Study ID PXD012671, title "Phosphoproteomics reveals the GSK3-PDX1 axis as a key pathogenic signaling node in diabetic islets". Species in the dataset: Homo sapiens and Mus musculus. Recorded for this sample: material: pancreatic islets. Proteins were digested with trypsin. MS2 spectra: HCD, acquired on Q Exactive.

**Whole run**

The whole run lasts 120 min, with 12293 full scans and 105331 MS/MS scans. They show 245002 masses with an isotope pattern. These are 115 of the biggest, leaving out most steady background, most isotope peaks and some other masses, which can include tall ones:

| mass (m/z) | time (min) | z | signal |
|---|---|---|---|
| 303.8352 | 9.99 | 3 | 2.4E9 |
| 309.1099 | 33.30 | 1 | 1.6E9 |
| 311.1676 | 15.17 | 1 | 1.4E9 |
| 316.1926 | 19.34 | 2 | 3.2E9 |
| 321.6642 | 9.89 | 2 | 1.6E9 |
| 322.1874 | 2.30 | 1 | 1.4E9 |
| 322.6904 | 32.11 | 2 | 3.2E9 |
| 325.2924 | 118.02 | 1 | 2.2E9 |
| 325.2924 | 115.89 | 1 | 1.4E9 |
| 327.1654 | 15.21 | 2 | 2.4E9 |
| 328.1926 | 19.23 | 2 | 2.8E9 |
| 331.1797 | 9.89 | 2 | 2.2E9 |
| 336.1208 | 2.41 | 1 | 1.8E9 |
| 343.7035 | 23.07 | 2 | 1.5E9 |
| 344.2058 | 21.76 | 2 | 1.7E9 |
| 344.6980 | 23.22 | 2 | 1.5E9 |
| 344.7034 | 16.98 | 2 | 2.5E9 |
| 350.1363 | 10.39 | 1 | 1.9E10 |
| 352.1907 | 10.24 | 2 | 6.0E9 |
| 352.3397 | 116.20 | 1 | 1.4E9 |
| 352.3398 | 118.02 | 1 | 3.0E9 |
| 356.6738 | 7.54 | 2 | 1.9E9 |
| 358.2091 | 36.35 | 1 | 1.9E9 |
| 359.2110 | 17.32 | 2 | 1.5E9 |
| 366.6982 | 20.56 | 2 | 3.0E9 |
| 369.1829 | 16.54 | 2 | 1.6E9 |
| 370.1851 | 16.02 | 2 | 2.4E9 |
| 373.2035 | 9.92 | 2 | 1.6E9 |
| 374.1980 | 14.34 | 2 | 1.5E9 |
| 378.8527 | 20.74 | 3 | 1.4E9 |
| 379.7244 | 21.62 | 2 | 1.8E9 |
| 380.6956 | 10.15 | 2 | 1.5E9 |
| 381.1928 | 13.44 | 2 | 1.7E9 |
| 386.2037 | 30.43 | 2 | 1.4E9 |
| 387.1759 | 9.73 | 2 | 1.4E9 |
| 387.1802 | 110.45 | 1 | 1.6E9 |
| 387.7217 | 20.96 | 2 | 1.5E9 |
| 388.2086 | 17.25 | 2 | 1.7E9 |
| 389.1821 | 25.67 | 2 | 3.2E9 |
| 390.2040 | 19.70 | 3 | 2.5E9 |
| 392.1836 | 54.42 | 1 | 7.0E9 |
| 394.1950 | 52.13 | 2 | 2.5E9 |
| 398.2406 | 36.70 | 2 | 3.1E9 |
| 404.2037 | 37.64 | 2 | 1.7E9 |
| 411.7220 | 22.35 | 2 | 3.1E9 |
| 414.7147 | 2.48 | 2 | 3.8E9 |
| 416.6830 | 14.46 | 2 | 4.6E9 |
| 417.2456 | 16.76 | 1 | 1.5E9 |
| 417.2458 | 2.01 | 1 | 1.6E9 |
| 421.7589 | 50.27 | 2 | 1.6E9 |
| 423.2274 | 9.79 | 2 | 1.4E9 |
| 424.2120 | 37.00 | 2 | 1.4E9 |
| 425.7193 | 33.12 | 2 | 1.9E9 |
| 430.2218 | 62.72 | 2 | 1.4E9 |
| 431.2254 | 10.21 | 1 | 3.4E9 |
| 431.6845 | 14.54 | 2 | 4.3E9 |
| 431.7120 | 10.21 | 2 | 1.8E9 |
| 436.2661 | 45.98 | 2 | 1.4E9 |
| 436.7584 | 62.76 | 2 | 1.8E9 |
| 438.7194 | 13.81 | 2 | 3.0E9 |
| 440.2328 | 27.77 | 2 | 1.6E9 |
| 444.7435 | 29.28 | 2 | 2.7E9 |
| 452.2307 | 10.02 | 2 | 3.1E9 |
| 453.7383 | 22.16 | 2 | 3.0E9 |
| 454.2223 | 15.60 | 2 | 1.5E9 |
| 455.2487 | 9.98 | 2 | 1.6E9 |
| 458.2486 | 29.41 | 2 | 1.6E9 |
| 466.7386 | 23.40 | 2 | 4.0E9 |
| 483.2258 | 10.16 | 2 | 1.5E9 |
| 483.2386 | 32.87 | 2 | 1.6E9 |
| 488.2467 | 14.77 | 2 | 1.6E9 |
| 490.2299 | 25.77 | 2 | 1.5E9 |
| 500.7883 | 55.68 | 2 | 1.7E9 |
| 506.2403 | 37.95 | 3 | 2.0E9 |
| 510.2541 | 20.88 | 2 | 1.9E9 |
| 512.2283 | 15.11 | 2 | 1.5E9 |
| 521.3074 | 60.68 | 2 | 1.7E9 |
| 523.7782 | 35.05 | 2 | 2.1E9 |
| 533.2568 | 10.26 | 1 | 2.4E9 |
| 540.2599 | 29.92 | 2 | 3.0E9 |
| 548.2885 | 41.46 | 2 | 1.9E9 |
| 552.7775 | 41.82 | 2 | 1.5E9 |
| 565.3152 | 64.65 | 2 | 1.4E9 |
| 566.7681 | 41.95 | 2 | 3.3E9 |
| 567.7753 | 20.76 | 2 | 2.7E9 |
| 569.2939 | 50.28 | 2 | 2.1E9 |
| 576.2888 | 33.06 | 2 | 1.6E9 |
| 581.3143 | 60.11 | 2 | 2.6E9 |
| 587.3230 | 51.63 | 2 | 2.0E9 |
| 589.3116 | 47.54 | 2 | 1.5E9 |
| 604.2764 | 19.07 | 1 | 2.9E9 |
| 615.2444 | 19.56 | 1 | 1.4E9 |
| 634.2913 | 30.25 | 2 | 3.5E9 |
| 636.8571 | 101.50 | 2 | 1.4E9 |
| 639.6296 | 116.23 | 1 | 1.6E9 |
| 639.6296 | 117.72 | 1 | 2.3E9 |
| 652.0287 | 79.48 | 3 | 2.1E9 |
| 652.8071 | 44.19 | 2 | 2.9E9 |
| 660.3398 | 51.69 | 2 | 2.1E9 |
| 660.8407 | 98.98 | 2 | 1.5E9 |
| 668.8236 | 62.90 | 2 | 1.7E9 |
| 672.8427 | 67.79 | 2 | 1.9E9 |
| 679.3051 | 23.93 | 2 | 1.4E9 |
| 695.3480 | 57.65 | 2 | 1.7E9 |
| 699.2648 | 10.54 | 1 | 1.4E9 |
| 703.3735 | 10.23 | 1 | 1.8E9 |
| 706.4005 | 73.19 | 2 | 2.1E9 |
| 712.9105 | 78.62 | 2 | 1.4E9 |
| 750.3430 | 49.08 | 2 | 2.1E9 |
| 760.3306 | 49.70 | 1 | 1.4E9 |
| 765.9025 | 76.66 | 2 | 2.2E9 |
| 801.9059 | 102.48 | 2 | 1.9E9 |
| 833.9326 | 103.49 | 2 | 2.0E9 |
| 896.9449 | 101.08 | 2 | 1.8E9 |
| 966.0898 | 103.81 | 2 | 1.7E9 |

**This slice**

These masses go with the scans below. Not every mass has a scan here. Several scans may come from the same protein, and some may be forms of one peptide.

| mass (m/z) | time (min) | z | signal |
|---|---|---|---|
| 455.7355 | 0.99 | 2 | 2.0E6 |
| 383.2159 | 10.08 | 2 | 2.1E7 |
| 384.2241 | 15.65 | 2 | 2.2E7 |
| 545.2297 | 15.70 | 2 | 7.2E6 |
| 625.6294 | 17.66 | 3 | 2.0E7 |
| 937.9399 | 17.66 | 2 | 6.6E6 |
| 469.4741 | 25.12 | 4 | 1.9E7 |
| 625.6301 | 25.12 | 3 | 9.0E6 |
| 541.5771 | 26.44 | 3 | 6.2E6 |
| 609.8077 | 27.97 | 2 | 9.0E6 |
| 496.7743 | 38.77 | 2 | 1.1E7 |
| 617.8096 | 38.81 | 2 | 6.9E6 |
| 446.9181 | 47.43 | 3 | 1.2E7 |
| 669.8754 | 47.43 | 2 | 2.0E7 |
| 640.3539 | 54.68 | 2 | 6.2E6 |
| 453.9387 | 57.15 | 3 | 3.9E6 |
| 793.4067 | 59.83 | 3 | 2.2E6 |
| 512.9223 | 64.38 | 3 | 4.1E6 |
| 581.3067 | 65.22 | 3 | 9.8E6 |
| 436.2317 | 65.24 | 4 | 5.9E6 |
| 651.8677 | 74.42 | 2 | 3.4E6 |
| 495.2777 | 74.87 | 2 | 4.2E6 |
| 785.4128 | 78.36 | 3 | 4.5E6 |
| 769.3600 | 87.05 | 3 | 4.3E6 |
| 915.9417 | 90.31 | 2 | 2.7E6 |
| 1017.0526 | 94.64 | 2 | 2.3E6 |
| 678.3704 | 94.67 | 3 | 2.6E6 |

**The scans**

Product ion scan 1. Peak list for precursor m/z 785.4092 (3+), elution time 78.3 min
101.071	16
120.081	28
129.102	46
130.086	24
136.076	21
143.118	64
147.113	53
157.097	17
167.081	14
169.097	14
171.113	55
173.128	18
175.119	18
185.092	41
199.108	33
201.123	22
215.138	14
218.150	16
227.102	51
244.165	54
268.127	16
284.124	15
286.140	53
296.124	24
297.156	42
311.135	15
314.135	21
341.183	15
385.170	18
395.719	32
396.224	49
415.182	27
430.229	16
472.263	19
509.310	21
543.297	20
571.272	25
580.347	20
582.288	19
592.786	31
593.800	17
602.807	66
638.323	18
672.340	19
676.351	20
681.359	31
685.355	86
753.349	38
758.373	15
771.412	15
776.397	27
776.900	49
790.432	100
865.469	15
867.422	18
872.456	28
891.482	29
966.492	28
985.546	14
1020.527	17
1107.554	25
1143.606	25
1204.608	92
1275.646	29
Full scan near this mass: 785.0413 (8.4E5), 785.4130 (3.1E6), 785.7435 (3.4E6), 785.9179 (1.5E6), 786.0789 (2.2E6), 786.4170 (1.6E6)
Sequence: GLDPSTPAQVIAPSETPSSSSVVK
Reliability: near certain
Alternatives: none in contention
From: Phosphatidate phosphatase LPIN1 (LPIN1, Q14693)
Peak identities: immonium Q (101.071) | y1-H2O+ (129.102) | y1-NH3+ (130.086) | a2+ (143.118) | y1+ (147.113) | internal PS-CO (157.097) | internal PS-H2O (167.081) | internal PA (169.097) | b2+ (171.113) | y3++ (173.128) | internal PS (185.092) | internal TP (199.108) | b3-H2O+ (268.127) | b3+ (286.140) | internal PSE-H2O (296.124) | internal PAQ (297.156) | internal PSE (314.135) | internal APSE (385.170) | y8++ (395.719) | internal PAQV (396.224) | internal PSET (415.182) | internal PAQVI (509.310) | b6+ (571.272) | internal PAQVIA (580.347) | internal PSTPAQ (582.288) | y12-H2O++ (593.800) | y12++ (602.807) | y13++ (638.323) | y7-NH3+ (676.351) | y8+ (790.432) | b9+ (867.422) | y9+ (891.482) | b10+ (966.492) | y10+ (1020.527) | y11+ (1107.554) | y12+ (1204.608) | y13+ (1275.646)

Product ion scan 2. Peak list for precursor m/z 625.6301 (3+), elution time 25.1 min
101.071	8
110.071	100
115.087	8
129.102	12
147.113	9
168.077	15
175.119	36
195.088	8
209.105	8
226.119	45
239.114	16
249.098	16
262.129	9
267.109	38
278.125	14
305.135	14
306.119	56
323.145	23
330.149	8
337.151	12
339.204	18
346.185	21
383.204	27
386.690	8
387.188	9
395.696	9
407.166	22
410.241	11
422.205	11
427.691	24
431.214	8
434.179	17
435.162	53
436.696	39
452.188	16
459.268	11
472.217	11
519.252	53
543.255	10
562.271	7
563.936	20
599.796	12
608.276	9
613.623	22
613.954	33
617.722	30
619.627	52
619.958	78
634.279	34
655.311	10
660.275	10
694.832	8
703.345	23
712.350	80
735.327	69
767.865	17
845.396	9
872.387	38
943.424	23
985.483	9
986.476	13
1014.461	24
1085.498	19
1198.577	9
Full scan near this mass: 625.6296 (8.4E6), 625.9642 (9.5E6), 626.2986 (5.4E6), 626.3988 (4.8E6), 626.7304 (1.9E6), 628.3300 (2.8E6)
Sequence: QGHEPQLAAAHTDGASER
Reliability: near certain
Alternatives: none in contention
From: V-type proton ATPase 116 kDa subunit a 3 (TCIRG1, Q13488)
Peak identities: a1+ (101.071) | immonium H (110.071) | b2-H2O+ (168.077) | y1+ (175.119) | internal GH (195.088) | internal AH (209.105) | internal PQ (226.119) | internal HT (239.114) | internal HE-H2O (249.098) | internal HE (267.109) | b3-H2O+ (305.135) | b3-NH3+ (306.119) | b3+ (323.145) | b6-H2O++ (330.149) | internal PQL (339.204) | b7-H2O++ (386.690) | b7++ (395.696) | internal PQLA (410.241) | b8-H2O++ (422.205) | y8-H2O++ (427.691) | b8++ (431.214) | b4-H2O+ (434.179) | b4-NH3+ (435.162) | y8++ (436.696) | b4+ (452.188) | y9++ (472.217) | y5+ (519.252) | y11++ (543.255) | b11-NH3++ (562.271) | y16+++ (563.936) | y12++ (599.796) | precursor-H2O+++ (619.627) | precursor-NH3+++ (619.958) | y6+ (634.279) | y13-NH3++ (655.311) | b6-NH3+ (660.275) | y14-H2O++ (703.345) | y14++ (712.350) | y7+ (735.327) | y15-H2O++ (767.865) | y16++ (845.396) | y8+ (872.387) | y9+ (943.424) | b10-H2O+ (985.483) | b10-NH3+ (986.476) | y10+ (1014.461) | y11+ (1085.498) | y12+ (1198.577)

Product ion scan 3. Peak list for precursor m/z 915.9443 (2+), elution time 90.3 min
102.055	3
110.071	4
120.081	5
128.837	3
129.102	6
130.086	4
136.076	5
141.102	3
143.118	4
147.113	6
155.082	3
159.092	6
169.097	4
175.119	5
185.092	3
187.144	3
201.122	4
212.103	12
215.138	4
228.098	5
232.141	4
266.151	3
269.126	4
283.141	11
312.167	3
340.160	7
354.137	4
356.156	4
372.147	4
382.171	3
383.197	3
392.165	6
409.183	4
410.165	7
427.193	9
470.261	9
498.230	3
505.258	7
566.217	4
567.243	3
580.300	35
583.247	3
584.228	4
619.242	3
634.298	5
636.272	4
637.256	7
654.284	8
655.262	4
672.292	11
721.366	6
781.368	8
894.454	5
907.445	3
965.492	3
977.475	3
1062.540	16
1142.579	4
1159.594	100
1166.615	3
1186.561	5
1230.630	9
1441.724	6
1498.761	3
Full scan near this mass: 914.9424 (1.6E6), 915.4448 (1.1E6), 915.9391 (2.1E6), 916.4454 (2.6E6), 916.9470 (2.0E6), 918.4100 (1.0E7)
Sequence: SSASGPNAPPALFELC(+57.02)GR
Reliability: near certain
Alternatives: none in contention
From: Leucine-rich repeat-containing protein 41 (LRRC41, Q15345)
Peak identities: immonium E (102.055) | immonium F (120.081) | internal AP-CO (141.102) | internal GP (155.082) | internal AP (169.097) | y1+ (175.119) | internal PN (212.103) | b3-H2O+ (228.098) | y2+ (232.141) | internal APP (266.151) | internal GPN (269.126) | internal PNA (283.141) | internal GPNA (340.160) | internal SGPN (356.156) | b5-H2O+ (372.147) | y4+ (505.258) | y10++ (580.300) | b7-H2O+ (583.247) | b7-NH3+ (584.228) | y5+ (634.298) | b8-H2O+ (654.284) | b8-NH3+ (655.262) | b8+ (672.292) | y13++ (721.366) | y6+ (781.368) | y7+ (894.454) | y8+ (965.492) | y9+ (1062.540) | y10-NH3+ (1142.579) | y10+ (1159.594) | y11+ (1230.630) | y13+ (1441.724) | y14+ (1498.761)

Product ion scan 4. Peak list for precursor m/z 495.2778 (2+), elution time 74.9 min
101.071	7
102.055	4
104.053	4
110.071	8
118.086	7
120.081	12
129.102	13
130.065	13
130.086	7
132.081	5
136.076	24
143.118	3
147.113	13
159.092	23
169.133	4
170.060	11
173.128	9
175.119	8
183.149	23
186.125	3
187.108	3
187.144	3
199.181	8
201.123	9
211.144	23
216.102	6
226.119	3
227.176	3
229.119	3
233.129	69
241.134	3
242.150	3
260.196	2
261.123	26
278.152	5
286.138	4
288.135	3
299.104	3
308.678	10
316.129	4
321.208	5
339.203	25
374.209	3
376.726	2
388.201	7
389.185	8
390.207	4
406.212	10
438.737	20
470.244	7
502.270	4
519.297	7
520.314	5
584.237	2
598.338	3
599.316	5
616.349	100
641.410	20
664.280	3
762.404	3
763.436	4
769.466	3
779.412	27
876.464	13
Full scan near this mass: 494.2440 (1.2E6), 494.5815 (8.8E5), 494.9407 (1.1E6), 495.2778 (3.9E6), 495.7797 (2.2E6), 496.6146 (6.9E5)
Sequence: LPYPLQMK
Reliability: near certain
Alternatives: none in contention
From: Endoplasmic reticulum membrane protein complex subunit 7 (EMC7, Q9NPA0)
Peak identities: immonium Q (101.071) | immonium M (104.053) | y1-H2O+ (129.102) | y1-NH3+ (130.086) | immonium Y (136.076) | y1+ (147.113) | a2+ (183.149) | b2+ (211.144) | internal LQ (242.150) | y2-NH3+ (261.123) | y2+ (278.152) | y5++ (308.678) | internal PLQ (339.203) | b3+ (374.209) | y3-H2O+ (388.201) | y3-NH3+ (389.185) | y6++ (390.207) | y3+ (406.212) | y7++ (438.737) | internal PLQM (470.244) | y4-NH3+ (502.270) | y4+ (519.297) | y5-NH3+ (599.316) | y5+ (616.349) | y6+ (779.412) | y7+ (876.464)

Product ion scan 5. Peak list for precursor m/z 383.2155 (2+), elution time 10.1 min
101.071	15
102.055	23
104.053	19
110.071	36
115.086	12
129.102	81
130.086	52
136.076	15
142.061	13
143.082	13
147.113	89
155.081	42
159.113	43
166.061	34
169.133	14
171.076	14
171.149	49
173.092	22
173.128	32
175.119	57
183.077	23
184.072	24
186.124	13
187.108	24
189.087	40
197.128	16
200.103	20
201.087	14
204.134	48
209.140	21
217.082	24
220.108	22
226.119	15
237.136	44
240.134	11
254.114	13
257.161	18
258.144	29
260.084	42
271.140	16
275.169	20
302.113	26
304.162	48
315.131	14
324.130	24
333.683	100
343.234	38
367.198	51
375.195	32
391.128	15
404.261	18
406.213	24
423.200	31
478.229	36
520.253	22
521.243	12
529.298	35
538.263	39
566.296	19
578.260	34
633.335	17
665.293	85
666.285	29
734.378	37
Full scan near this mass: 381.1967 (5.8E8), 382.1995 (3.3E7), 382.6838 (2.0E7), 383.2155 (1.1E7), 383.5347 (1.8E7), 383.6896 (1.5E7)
Sequence: VHGEPVK
Reliability: near certain
Alternatives: none in contention
From: SUN domain-containing protein 1 (SUN1, O94901)
Peak identities: immonium E (102.055) | immonium H (110.071) | y1-H2O+ (129.102) | y1-NH3+ (130.086) | y1+ (147.113) | a2+ (209.140) | b2+ (237.136) | internal HGE (324.130) | y6++ (333.683) | y3+ (343.234) | b4+ (423.200) | b5+ (520.253) | y5+ (529.298)

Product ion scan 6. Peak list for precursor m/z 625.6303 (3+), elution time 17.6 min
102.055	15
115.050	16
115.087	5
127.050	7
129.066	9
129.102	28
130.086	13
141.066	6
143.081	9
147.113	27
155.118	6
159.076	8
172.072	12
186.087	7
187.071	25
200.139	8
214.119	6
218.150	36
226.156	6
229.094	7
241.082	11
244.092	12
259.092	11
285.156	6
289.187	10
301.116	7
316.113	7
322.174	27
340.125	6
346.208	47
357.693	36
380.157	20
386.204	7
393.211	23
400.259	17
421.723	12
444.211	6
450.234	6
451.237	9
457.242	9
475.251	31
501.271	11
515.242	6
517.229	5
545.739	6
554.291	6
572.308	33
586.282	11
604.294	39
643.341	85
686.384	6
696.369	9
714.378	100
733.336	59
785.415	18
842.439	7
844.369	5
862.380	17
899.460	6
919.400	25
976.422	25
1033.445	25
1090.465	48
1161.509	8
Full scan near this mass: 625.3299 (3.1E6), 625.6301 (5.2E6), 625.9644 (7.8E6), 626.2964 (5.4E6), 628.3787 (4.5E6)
Sequence: NADGVELYNEIEFYAK
Reliability: very likely
Alternatives: none in contention
From: Putative protein PTGES3L (PTGES3L, E9PB15) (or a close relative)
Peak identities: immonium E (102.055) | y1-H2O+ (129.102) | y1-NH3+ (130.086) | y1+ (147.113) | b2+ (186.087) | y2-H2O+ (200.139) | y2+ (218.150) | b3+ (301.116) | b4-H2O+ (340.125) | y7++ (450.234) | b8-H2O+ (844.369) | b8+ (862.380) | y7+ (899.460) | b9+ (976.422)

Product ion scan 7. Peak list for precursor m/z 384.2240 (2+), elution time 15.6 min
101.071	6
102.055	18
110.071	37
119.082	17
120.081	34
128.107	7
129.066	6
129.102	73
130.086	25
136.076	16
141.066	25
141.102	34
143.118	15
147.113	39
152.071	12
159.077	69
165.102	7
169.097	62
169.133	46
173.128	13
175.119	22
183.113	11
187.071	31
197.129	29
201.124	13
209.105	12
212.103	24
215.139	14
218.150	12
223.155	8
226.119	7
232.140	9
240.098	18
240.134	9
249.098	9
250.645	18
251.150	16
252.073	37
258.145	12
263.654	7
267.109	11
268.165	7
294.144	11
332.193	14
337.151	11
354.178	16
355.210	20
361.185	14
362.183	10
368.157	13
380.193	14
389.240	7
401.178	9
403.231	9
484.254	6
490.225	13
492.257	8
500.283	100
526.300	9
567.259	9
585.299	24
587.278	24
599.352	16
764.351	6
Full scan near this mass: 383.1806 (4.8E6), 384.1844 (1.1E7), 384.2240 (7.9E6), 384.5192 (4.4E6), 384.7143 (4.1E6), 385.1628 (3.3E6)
Sequence: APVPAGQK
Reliability: near certain
Alternatives: none in contention
From: Sulfite oxidase, mitochondrial (SUOX, P51687)
Peak identities: immonium Q (101.071) | y1-H2O+ (129.102) | y1-NH3+ (130.086) | a2+ (141.102) | y1+ (147.113) | b2+ (169.097) | internal PAG (226.119) | y5++ (250.645) | y2-NH3+ (258.145) | b3+ (268.165) | y3+ (332.193) | internal PAGQ (354.178) | y4+ (403.231) | y5+ (500.283) | y6+ (599.352)

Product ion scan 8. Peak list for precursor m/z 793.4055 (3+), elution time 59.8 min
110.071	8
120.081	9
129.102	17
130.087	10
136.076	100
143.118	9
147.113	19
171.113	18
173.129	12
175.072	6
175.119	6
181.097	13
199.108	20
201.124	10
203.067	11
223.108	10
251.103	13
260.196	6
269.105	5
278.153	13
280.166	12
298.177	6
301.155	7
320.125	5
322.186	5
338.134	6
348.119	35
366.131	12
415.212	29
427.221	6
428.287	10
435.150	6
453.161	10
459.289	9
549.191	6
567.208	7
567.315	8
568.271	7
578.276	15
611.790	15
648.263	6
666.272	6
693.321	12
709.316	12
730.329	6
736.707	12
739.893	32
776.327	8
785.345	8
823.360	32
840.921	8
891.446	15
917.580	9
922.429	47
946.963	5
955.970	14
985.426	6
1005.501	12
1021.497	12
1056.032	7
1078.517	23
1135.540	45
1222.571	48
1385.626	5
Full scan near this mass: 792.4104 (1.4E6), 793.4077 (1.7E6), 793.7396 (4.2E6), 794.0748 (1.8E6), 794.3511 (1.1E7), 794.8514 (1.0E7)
Sequence: VAPTVETSDPYADDPVRHPALK
Reliability: near certain
Alternatives: none in contention
From: Sulfite oxidase, mitochondrial (SUOX, P51687)
Peak identities: immonium H (110.071) | y1-H2O+ (129.102) | y1-NH3+ (130.087) | immonium Y (136.076) | a2+ (143.118) | y1+ (147.113) | b2+ (171.113) | y2+ (260.196) | internal PTV-H2O (280.166) | internal PTV (298.177) | internal PTVE (427.221) | y4+ (428.287) | y8++ (459.289) | y20+++ (736.707) | y13++ (739.893) | y15++ (840.921) | y16++ (891.446) | y17-H2O++ (946.963) | y17++ (955.970) | y18++ (1005.501) | y19++ (1056.032)

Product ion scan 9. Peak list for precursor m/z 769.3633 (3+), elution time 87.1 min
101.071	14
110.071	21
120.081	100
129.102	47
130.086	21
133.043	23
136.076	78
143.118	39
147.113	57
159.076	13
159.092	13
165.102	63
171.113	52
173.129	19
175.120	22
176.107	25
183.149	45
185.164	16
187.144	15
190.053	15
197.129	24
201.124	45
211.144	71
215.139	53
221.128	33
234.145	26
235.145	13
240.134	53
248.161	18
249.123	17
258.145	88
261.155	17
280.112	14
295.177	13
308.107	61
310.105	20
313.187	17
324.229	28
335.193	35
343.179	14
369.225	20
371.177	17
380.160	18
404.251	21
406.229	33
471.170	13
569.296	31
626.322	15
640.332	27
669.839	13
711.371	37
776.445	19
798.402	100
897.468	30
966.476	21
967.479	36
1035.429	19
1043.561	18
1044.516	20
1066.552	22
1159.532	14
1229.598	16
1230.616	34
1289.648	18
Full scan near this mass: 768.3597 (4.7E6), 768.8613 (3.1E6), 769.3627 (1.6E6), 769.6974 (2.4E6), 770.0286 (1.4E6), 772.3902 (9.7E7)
Sequence: VASMPLISSTC(+57.02)DM(+15.99)VSAAYASTK
Reliability: near certain
Alternatives: none in contention
From: Perilipin-3 (PLIN3, O60664)
Peak identities: y1-H2O+ (129.102) | y1-NH3+ (130.086) | immonium C(cam) (133.043) | immonium Y (136.076) | a2+ (143.118) | y1+ (147.113) | y3-H2O++ (159.092) | b2+ (171.113) | b3-H2O+ (240.134) | y2+ (248.161) | b3+ (258.145) | internal PLI (324.229) | y3+ (335.193) | b4-H2O+ (371.177) | y4+ (406.229) | y5+ (569.296) | y6+ (640.332) | y7+ (711.371) | y8+ (798.402) | y9+ (897.468) | y11+ (1159.532)

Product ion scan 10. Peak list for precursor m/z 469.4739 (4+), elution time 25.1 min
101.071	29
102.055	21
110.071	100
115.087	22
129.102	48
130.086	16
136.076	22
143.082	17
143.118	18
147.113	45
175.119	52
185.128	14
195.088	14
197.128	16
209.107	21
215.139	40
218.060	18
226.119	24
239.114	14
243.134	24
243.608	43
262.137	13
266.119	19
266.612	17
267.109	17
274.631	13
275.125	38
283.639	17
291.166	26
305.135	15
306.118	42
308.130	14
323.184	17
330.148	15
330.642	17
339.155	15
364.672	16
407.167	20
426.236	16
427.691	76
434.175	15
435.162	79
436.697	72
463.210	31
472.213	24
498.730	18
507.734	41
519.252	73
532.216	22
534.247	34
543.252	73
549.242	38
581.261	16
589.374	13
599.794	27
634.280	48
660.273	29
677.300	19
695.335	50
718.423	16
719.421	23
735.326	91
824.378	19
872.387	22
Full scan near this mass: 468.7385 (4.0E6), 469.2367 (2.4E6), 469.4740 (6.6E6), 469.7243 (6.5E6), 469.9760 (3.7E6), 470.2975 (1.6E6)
The same neutral mass as scan 2, in a different charge state and at about the same time. Recurring here: scan 2's y5+, y6+, y7+, y8+, y8++, y9++, y11++ and y12++.
Sequence: QGHEPQLAAAHTDGASER
Reliability: near certain
Alternatives: none in contention
From: V-type proton ATPase 116 kDa subunit a 3 (TCIRG1, Q13488)
Peak identities: a1+ (101.071) | immonium E (102.055) | immonium H (110.071) | internal AA-CO (115.087) | internal AA (143.082) | y1+ (175.119) | internal LA (185.128) | internal GH (195.088) | internal PQ (226.119) | internal HT (239.114) | b5-H2O++ (266.119) | b5-NH3++ (266.612) | internal HE (267.109) | b5++ (275.125) | b3-H2O+ (305.135) | b3-NH3+ (306.118) | b6-H2O++ (330.148) | b6-NH3++ (330.642) | b6++ (339.155) | y8-H2O++ (427.691) | b4-H2O+ (434.175) | b4-NH3+ (435.162) | y8++ (436.697) | y9-H2O++ (463.210) | y9++ (472.213) | y10-H2O++ (498.730) | y10++ (507.734) | y5+ (519.252) | b5-NH3+ (532.216) | y11-H2O++ (534.247) | y11++ (543.252) | b5+ (549.242) | y12++ (599.794) | y6+ (634.280) | b6-NH3+ (660.273) | b6+ (677.300) | y7+ (735.326) | y8+ (872.387)

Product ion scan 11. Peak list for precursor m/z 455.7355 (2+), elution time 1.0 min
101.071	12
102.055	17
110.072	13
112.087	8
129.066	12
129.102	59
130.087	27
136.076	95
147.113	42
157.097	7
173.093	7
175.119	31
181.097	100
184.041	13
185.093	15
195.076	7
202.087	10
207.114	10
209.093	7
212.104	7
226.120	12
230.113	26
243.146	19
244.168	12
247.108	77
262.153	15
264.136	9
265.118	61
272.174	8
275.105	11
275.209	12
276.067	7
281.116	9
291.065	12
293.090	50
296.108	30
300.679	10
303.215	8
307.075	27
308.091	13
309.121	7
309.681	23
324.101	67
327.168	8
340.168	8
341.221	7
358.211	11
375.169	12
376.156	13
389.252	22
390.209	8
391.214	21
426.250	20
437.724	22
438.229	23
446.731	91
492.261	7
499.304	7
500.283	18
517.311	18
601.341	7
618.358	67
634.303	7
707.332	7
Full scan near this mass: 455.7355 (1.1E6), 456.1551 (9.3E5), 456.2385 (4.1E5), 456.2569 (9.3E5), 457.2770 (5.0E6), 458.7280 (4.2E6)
Sequence: EYTQNKK
Reliability: near certain
Alternatives: none in contention
From: Tumor necrosis factor alpha-induced protein 8 (TNFAIP8, O95379)
Peak identities: immonium Q (101.071) | a1+ (102.055) | y1-H2O+ (129.102) | y1-NH3+ (130.087) | immonium Y (136.076) | y1+ (147.113) | a2+ (265.118) | b2-H2O+ (275.105) | y2+ (275.209) | y5-H2O++ (300.679) | y5++ (309.681) | b3-H2O+ (376.156) | y3+ (389.252) | y6++ (391.214) | precursor-H2O++ (446.731) | y4-NH3+ (500.283) | y4+ (517.311) | y5+ (618.358)

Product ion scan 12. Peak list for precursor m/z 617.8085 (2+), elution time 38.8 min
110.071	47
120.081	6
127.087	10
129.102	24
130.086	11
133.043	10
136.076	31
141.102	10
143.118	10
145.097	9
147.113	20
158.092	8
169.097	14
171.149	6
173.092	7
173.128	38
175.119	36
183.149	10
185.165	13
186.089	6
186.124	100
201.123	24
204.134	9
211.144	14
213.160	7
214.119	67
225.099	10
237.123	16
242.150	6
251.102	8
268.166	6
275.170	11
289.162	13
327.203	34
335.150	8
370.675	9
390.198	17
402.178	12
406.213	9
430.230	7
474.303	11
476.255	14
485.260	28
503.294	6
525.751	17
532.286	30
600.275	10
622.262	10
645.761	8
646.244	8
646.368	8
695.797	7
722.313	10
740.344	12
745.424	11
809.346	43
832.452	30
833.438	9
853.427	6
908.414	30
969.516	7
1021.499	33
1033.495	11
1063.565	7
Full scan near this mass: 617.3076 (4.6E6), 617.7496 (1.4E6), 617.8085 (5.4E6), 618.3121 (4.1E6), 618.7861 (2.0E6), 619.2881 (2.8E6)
Sequence: NVLVSSNDC(+57.02)VK
Reliability: near certain
Alternatives: none in contention
From: Focal adhesion kinase 1 (PTK2, Q05397)
Peak identities: y1-H2O+ (129.102) | y1-NH3+ (130.086) | immonium C(cam) (133.043) | y1+ (147.113) | a2+ (186.124) | b2+ (214.119) | b3+ (327.203) | y3+ (406.213) | y6+ (722.313) | y7+ (809.346) | y8+ (908.414) | y9+ (1021.499)
Probably mixed in: AVPLIHQEGNR [z=2] - y1+ (175.119) | b3+ (268.166) | y2+ (289.162) | y6+ (740.344) | y7+ (853.427) | y9+ (1063.565)

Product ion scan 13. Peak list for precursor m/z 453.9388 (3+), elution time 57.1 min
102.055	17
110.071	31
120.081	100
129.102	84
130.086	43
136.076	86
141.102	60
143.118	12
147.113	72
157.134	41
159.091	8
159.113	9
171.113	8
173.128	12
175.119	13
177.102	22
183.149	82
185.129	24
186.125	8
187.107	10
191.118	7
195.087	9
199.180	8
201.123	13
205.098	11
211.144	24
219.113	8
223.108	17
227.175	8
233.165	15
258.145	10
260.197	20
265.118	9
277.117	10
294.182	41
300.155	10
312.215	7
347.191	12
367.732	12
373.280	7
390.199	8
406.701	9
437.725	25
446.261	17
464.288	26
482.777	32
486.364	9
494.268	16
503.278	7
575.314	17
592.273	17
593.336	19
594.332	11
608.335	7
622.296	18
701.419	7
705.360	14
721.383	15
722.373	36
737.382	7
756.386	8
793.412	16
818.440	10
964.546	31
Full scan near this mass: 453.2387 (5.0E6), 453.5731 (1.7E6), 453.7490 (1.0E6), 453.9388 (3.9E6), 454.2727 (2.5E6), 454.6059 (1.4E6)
Sequence: (+57.02)-KPIPDEHLILK
Reliability: likely
Alternatives: none in contention
From: Protein transport protein Sec31A (SEC31A, O94979), if the peptide is right
Peak identities: immonium E (102.055) | immonium H (110.071) | y1-H2O+ (129.102) | y1-NH3+ (130.086) | y1+ (147.113) | b1+ (186.125) | y2+ (260.197) | y5++ (312.215) | y6-H2O++ (367.732) | y3+ (373.280) | b7++ (437.725) | y8++ (482.777) | y4+ (486.364) | b8++ (494.268) | internal PDEHL (592.273) | b5+ (608.335) | internal PDEHLI (705.360) | b6+ (737.382) | y8+ (964.546)

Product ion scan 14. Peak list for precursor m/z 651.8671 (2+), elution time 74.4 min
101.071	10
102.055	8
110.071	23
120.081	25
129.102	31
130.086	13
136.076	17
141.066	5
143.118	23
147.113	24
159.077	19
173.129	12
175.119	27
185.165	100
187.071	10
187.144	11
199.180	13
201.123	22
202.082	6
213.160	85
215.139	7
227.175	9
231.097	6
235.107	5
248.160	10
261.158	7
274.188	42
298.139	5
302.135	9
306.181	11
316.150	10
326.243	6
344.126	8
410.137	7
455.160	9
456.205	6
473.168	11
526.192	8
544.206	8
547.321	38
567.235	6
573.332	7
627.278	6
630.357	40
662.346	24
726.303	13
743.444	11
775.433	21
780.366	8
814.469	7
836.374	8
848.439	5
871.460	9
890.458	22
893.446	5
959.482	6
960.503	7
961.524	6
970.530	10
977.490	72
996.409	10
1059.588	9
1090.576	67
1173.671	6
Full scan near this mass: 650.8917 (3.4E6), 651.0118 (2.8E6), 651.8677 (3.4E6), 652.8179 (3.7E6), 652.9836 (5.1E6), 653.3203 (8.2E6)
Sequence: VIISDIDGTITR
Reliability: near certain
Alternatives: none in contention
From: Phosphatidate phosphatase LPIN1 (LPIN1, Q14693)
Peak identities: internal GT-H2O (141.066) | internal GT (159.077) | internal IS-CO (173.129) | y1+ (175.119) | a2+ (185.165) | internal TI-CO (187.144) | internal II-CO (199.180) | internal IS (201.123) | b2+ (213.160) | internal TI (215.139) | internal II (227.175) | internal ISD-H2O (298.139) | internal ISD (316.150) | b3+ (326.243) | y5+ (547.321) | y6+ (662.346) | y7+ (775.433) | y8+ (890.458) | y9-H2O+ (959.482) | y9+ (977.490) | y10+ (1090.576)

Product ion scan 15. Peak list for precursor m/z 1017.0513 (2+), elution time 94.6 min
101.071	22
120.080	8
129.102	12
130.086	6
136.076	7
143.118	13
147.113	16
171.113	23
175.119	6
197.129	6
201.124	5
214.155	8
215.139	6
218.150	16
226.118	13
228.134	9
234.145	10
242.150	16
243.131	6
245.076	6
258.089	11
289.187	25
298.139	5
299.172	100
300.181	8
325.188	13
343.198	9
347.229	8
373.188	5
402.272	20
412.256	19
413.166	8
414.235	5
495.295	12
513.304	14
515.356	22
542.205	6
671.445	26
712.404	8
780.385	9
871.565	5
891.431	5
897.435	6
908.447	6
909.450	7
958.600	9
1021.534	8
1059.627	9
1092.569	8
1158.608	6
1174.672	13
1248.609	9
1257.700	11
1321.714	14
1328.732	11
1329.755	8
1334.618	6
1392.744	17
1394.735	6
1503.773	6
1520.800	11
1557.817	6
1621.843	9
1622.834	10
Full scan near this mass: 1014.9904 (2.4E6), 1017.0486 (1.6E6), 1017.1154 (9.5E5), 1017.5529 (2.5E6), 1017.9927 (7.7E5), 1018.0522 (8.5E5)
Sequence: AVQLTQAM(+15.99)DTSTVGVLLAAK
Reliability: near certain
Alternatives: none in contention
From: Protein transport protein Sec31A (SEC31A, O94979)
Peak identities: immonium Q (101.071) | y1-H2O+ (129.102) | y1-NH3+ (130.086) | a2+ (143.118) | y1+ (147.113) | b2+ (171.113) | internal LT-H2O (197.129) | y2-NH3+ (201.124) | internal QL-CO (214.155) | internal LT (215.139) | y2+ (218.150) | internal VQ (228.134) | internal QL (242.150) | y3+ (289.187) | b3+ (299.172) | internal QLT-H2O (325.188) | internal QLT (343.198) | y4+ (402.272) | b4+ (412.256) | internal LTQA (414.235) | b5-H2O+ (495.295) | b5+ (513.304) | y5+ (515.356) | y7+ (671.445) | b7+ (712.404) | y9+ (871.565) | y10+ (958.600) | y12+ (1174.672) | y13-CH4SO+ (1257.700) | y13+ (1321.714) | y14+ (1392.744) | y15-NH3+ (1503.773) | y15+ (1520.800) | y16+ (1621.843) | y16+ isotope (1622.834)

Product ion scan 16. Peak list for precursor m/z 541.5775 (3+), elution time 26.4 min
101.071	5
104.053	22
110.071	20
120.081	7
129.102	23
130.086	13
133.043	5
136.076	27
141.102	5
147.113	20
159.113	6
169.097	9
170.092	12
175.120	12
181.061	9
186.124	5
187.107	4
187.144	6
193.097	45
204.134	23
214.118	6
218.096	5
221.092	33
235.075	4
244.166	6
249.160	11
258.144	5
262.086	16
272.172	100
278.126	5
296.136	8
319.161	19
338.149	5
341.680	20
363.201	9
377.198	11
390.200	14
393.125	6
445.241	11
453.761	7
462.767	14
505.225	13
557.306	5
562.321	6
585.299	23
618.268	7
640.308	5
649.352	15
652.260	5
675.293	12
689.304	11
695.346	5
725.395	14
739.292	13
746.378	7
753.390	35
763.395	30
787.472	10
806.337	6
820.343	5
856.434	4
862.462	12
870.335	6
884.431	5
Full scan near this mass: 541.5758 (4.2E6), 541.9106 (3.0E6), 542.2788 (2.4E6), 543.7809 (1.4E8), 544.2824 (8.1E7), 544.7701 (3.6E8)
Sequence: LGREEPAMSM(+15.99)DAN(+0.98)GK
Reliability: near certain
Alternatives: none in contention
From: Coatomer subunit beta' (COPB2, P35606)
Peak identities: immonium M (104.053) | y1-H2O+ (129.102) | y1-NH3+ (130.086) | y1+ (147.113) | y2-H2O+ (186.124) | y2-NH3+ (187.107) | y2+ (204.134) | y3+ (319.161) | b6++ (341.680) | b7++ (377.198) | y4+ (390.200) | y5+ (505.225) | a5+ (557.306) | b5+ (585.299) | y6+ (652.260) | y7-CH4SO+ (675.293) | a7+ (725.395) | y7+ (739.292) | b7+ (753.390) | y8-CH4SO+ (806.337) | a8+ (856.434) | y8+ (870.335) | b8+ (884.431)

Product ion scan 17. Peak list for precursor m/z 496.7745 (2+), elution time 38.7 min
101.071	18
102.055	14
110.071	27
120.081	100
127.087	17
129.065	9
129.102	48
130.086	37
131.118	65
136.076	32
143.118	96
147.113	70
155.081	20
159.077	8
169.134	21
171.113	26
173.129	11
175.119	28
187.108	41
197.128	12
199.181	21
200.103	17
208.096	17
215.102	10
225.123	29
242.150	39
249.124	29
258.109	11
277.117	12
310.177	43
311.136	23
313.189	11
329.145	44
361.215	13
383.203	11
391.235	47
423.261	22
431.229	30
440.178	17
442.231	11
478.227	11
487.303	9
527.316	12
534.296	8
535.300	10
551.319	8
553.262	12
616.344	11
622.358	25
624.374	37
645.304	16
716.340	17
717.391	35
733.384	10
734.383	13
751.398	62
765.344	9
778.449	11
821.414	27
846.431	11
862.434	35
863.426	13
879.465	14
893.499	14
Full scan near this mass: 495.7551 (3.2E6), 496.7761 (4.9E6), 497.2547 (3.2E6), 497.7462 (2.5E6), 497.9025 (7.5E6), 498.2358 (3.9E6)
Sequence: LQEAQLYK
Reliability: near certain
Alternatives: none in contention
From: Tetratricopeptide repeat protein 9C (TTC9C, Q8N5M4)
Peak identities: immonium Q (101.071) | immonium E (102.055) | y1-H2O+ (129.102) | y1-NH3+ (130.086) | immonium Y (136.076) | y1+ (147.113) | b2-NH3+ (225.123) | b2+ (242.150) | y2+ (310.177) | internal QEA-H2O (311.136) | internal AQL (313.189) | internal QEA (329.145) | y3+ (423.261) | y7-H2O++ (431.229) | b4+ (442.231) | y4-NH3+ (534.296) | y4+ (551.319) | b5-NH3+ (553.262) | y5+ (622.358) | y6-H2O+ (733.384) | y6+ (751.398) | b7+ (846.431) | y7-NH3+ (862.434) | y7+ (879.465)

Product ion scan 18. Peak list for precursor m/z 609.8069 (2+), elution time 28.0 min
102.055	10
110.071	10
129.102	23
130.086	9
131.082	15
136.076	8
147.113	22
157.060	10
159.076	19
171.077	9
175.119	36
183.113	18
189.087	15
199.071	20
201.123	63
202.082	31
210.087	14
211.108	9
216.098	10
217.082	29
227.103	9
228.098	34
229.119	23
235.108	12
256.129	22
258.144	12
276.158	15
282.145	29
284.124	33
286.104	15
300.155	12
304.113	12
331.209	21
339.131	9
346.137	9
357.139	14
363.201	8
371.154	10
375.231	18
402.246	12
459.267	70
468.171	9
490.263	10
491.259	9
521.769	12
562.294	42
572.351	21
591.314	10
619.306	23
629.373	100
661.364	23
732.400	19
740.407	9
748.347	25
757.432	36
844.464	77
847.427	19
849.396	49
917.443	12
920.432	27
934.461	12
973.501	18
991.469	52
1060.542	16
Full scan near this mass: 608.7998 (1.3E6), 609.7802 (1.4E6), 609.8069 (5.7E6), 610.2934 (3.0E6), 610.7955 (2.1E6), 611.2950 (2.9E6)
Sequence: ASSESQGLGAGVR
Reliability: near certain
Alternatives: none in contention
From: Isoform 2 of Melanophilin (MLPH, Q9BV36-2) (or a close relative)
Peak identities: immonium E (102.055) | a2+ (131.082) | b2+ (159.076) | y1+ (175.119) | b3-H2O+ (228.098) | internal SSE-H2O (286.104) | internal SSE (304.113) | y3+ (331.209) | b4-H2O+ (357.139) | y4+ (402.246) | y5+ (459.267) | y11-H2O++ (521.769) | y6+ (572.351) | y7+ (629.373) | y8-NH3+ (740.407) | y8+ (757.432) | y9+ (844.464) | y10+ (973.501) | y11+ (1060.542)
Probably mixed in: EVAATEEDVTR [z=2] - b2+ (229.119) | b3+ (300.155) | y4+ (490.263) | y5+ (619.306) | y6+ (748.347) | y7+ (849.396) | y8+ (920.432) | y9+ (991.469)

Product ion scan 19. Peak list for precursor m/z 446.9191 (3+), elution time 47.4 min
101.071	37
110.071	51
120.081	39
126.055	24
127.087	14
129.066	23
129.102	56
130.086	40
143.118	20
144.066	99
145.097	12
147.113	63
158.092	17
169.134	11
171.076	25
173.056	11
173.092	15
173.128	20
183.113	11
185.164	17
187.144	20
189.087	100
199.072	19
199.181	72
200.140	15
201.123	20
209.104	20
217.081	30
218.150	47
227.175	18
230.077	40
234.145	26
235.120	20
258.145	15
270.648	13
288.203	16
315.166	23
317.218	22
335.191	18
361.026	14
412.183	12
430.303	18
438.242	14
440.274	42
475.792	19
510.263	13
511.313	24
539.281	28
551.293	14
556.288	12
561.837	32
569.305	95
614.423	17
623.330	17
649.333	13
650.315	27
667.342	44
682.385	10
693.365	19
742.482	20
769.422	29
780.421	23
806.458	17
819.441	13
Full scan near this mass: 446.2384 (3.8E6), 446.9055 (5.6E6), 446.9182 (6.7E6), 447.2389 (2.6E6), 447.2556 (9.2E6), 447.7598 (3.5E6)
Sequence: DTTAAHQALLVAK
Reliability: near certain
Alternatives: none in contention
From: Solute carrier family 12 member 7 (SLC12A7, Q9Y666)
Peak identities: immonium Q (101.071) | immonium H (110.071) | y1-H2O+ (129.102) | y1-NH3+ (130.086) | y1+ (147.113) | a2+ (189.087) | b2-H2O+ (199.072) | y2-H2O+ (200.140) | y2-NH3+ (201.123) | b2+ (217.081) | y2+ (218.150) | y3+ (317.218) | y4+ (430.303) | y8++ (440.274) | y9++ (475.792) | y10++ (511.313) | y11++ (561.837) | y6+ (614.423) | y7+ (742.482)

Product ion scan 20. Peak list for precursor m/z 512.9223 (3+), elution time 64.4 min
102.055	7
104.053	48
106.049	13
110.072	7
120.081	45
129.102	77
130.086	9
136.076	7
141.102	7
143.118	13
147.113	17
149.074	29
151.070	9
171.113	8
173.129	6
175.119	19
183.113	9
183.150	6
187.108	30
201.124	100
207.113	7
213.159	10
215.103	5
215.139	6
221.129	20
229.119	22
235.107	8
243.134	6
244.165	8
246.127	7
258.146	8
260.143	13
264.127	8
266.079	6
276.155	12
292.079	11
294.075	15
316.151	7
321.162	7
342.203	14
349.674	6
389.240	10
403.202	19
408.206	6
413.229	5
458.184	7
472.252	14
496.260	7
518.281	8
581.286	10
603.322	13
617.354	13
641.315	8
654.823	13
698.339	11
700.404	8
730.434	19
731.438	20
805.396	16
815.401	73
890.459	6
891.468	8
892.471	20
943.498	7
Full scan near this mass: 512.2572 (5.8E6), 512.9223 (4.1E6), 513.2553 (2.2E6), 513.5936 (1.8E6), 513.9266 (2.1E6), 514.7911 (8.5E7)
Sequence: DLFSMKPDQSNVR
Reliability: near certain
Alternatives: none in contention
From: Solute carrier family 12 member 7 (SLC12A7, Q9Y666)
Peak identities: immonium M (104.053) | immonium F (120.081) | y1+ (175.119) | a2+ (201.124) | b2+ (229.119) | y7++ (408.206) | y8++ (472.252) | y10++ (581.286) | y5+ (603.322) | y11++ (654.823) | y7+ (815.401) | y8+ (943.498)

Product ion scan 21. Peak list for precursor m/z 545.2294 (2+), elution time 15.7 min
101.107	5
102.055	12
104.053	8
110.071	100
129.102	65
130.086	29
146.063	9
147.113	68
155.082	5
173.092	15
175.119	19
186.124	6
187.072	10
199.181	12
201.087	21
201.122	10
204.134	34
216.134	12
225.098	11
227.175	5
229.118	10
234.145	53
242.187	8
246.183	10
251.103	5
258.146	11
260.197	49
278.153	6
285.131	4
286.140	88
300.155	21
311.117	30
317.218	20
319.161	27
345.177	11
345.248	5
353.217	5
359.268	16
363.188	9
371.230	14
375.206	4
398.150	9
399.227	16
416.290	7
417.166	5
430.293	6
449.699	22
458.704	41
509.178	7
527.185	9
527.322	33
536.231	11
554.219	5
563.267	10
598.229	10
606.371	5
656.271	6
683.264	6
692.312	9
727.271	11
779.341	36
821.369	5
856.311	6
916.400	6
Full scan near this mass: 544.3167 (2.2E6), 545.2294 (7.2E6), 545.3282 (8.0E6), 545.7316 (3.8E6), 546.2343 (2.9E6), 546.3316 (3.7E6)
Sequence: (+42.01)-MHSEAEESK
Reliability: near certain
Alternatives: none in contention
From: Tumor necrosis factor alpha-induced protein 8 (TNFAIP8, O95379)
Peak identities: immonium K (101.107) | immonium E (102.055) | immonium M (104.053) | immonium H (110.071) | y1-H2O+ (129.102) | y1-NH3+ (130.086) | a1+ (146.063) | y1+ (147.113) | internal EA-CO (173.092) | internal EA (201.087) | y2-H2O+ (216.134) | internal HS (225.098) | y2+ (234.145) | b2+ (311.117) | y3-H2O+ (345.177) | y3+ (363.188) | b3+ (398.150) | y8-H2O++ (449.699) | y8++ (458.704) | b4-H2O+ (509.178) | y5+ (563.267) | b5+ (598.229) | y6+ (692.312) | b6+ (727.271) | y7+ (779.341) | b7+ (856.311) | y8+ (916.400)

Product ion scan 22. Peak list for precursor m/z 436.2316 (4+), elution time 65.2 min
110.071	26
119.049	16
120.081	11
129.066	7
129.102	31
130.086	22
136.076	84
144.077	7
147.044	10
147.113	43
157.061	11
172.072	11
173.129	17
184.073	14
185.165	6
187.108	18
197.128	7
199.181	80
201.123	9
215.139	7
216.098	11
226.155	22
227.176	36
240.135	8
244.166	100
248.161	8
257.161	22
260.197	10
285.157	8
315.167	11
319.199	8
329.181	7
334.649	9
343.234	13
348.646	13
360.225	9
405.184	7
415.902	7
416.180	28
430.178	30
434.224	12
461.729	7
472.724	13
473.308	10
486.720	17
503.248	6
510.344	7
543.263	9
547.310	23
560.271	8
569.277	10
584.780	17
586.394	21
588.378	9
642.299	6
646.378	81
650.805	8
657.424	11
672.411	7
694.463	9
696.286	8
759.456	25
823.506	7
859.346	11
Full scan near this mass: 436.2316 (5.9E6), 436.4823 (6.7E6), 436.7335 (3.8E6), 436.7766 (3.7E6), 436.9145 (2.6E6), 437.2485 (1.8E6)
Sequence: YGGHGYSHILTNVVPK
Reliability: very likely
Alternatives: none in contention
From: N-acetyltaurine hydrolase (PTER, Q96BW5)
Peak identities: immonium H (110.071) | y1-H2O+ (129.102) | y1-NH3+ (130.086) | immonium Y (136.076) | y1+ (147.113) | y2-H2O+ (226.155) | y2+ (244.166) | internal TNV (315.167) | internal LTN (329.181) | y3+ (343.234) | b8++ (430.178) | b9++ (486.720) | b10++ (543.263) | b11-H2O++ (584.780) | b12-NH3++ (642.299) | b12++ (650.805) | b8+ (859.346)

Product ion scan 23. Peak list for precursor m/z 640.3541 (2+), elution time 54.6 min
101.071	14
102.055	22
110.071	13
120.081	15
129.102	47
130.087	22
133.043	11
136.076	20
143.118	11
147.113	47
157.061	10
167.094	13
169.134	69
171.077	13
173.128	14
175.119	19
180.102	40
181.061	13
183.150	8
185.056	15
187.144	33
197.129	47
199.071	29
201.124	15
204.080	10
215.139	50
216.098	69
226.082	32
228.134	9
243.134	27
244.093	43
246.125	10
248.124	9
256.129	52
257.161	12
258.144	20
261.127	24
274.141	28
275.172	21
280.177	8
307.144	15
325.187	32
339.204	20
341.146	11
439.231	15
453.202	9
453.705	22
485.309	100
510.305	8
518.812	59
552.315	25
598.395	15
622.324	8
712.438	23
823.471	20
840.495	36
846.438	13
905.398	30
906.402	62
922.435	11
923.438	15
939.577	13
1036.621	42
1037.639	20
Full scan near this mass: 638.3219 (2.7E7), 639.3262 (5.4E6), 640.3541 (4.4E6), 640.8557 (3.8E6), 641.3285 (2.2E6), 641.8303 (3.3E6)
Sequence: NEPVQNLPIQK
Reliability: near certain
Alternatives: none in contention
From: Phospholipase D1 (PLD1, Q13393)
Peak identities: immonium Q (101.071) | immonium E (102.055) | y1-H2O+ (129.102) | y1-NH3+ (130.087) | y1+ (147.113) | a2+ (216.098) | b2-H2O+ (226.082) | b2+ (244.093) | y2-H2O+ (257.161) | y2-NH3+ (258.144) | y2+ (275.172) | internal PVQ (325.187) | internal PIQ (339.204) | b3+ (341.146) | internal PVQN (439.231) | y4+ (485.309) | y9++ (518.812) | internal PVQNL (552.315) | y5+ (598.395) | y6+ (712.438) | y7-NH3+ (823.471) | y7+ (840.495) | y9+ (1036.621)

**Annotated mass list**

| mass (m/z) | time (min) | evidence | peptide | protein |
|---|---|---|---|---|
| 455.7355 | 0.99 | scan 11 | EYTQNKK | TNFAIP8 |
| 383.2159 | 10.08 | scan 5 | VHGEPVK | SUN1 |
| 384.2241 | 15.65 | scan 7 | APVPAGQK | SUOX |
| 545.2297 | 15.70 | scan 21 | (+42.01)-MHSEAEESK | TNFAIP8 |
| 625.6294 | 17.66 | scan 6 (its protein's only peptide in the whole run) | NADGVELYNEIEFYAK | PTGES3L (or a close relative) (rests on one peptide) |
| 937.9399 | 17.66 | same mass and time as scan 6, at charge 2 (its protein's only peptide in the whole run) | NADGVELYNEIEFYAK | PTGES3L (or a close relative) (rests on one peptide) |
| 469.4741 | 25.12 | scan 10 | QGHEPQLAAAHTDGASER | TCIRG1 |
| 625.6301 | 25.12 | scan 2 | QGHEPQLAAAHTDGASER | TCIRG1 |
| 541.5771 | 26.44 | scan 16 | LGREEPAMSM(+15.99)DAN(+0.98)GK | COPB2 |
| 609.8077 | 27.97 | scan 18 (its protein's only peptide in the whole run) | ASSESQGLGAGVR | MLPH (or a close relative) (rests on one peptide) |
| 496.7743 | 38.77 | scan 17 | LQEAQLYK | TTC9C |
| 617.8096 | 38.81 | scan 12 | NVLVSSNDC(+57.02)VK | PTK2 |
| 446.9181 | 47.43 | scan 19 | DTTAAHQALLVAK | SLC12A7 |
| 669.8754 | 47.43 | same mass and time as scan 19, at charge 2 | DTTAAHQALLVAK | SLC12A7 |
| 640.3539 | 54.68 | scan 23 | NEPVQNLPIQK | PLD1 |
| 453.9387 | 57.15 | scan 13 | (+57.02)-KPIPDEHLILK (uncertain) | SEC31A, if the peptide is right |
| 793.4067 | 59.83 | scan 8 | VAPTVETSDPYADDPVRHPALK | SUOX |
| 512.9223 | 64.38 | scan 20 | DLFSMKPDQSNVR | SLC12A7 |
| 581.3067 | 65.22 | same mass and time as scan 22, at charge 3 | YGGHGYSHILTNVVPK | PTER |
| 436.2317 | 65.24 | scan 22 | YGGHGYSHILTNVVPK | PTER |
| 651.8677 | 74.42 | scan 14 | VIISDIDGTITR | LPIN1 |
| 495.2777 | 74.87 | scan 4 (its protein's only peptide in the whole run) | LPYPLQMK | EMC7 (rests on one peptide) |
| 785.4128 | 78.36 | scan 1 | GLDPSTPAQVIAPSETPSSSSVVK | LPIN1 |
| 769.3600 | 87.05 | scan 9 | VASMPLISSTC(+57.02)DM(+15.99)VSAAYASTK | PLIN3 |
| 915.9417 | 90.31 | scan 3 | SSASGPNAPPALFELC(+57.02)GR | LRRC41 |
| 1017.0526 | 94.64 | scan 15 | AVQLTQAM(+15.99)DTSTVGVLLAAK | SEC31A |
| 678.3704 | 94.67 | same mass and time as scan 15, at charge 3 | AVQLTQAM(+15.99)DTSTVGVLLAAK | SEC31A |

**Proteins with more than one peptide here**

- Scans 1 and 14: 2 peptides of Phosphatidate phosphatase LPIN1 (LPIN1, Q14693). These scans cover residues 130-153 and 674-685 of its 890 residues.
- Scans 7 and 8: 2 peptides of Sulfite oxidase, mitochondrial (SUOX, P51687). These scans cover residues 166-187 and 495-502 of its 545 residues.
- Scans 11 and 21: 2 peptides of Tumor necrosis factor alpha-induced protein 8 (TNFAIP8, O95379). These scans cover residues 1-9 and 60-66 of its 198 residues.
- Scans 19 and 20: 2 peptides of Solute carrier family 12 member 7 (SLC12A7, Q9Y666). These scans cover residues 817-829 and 1003-1015 of its 1083 residues.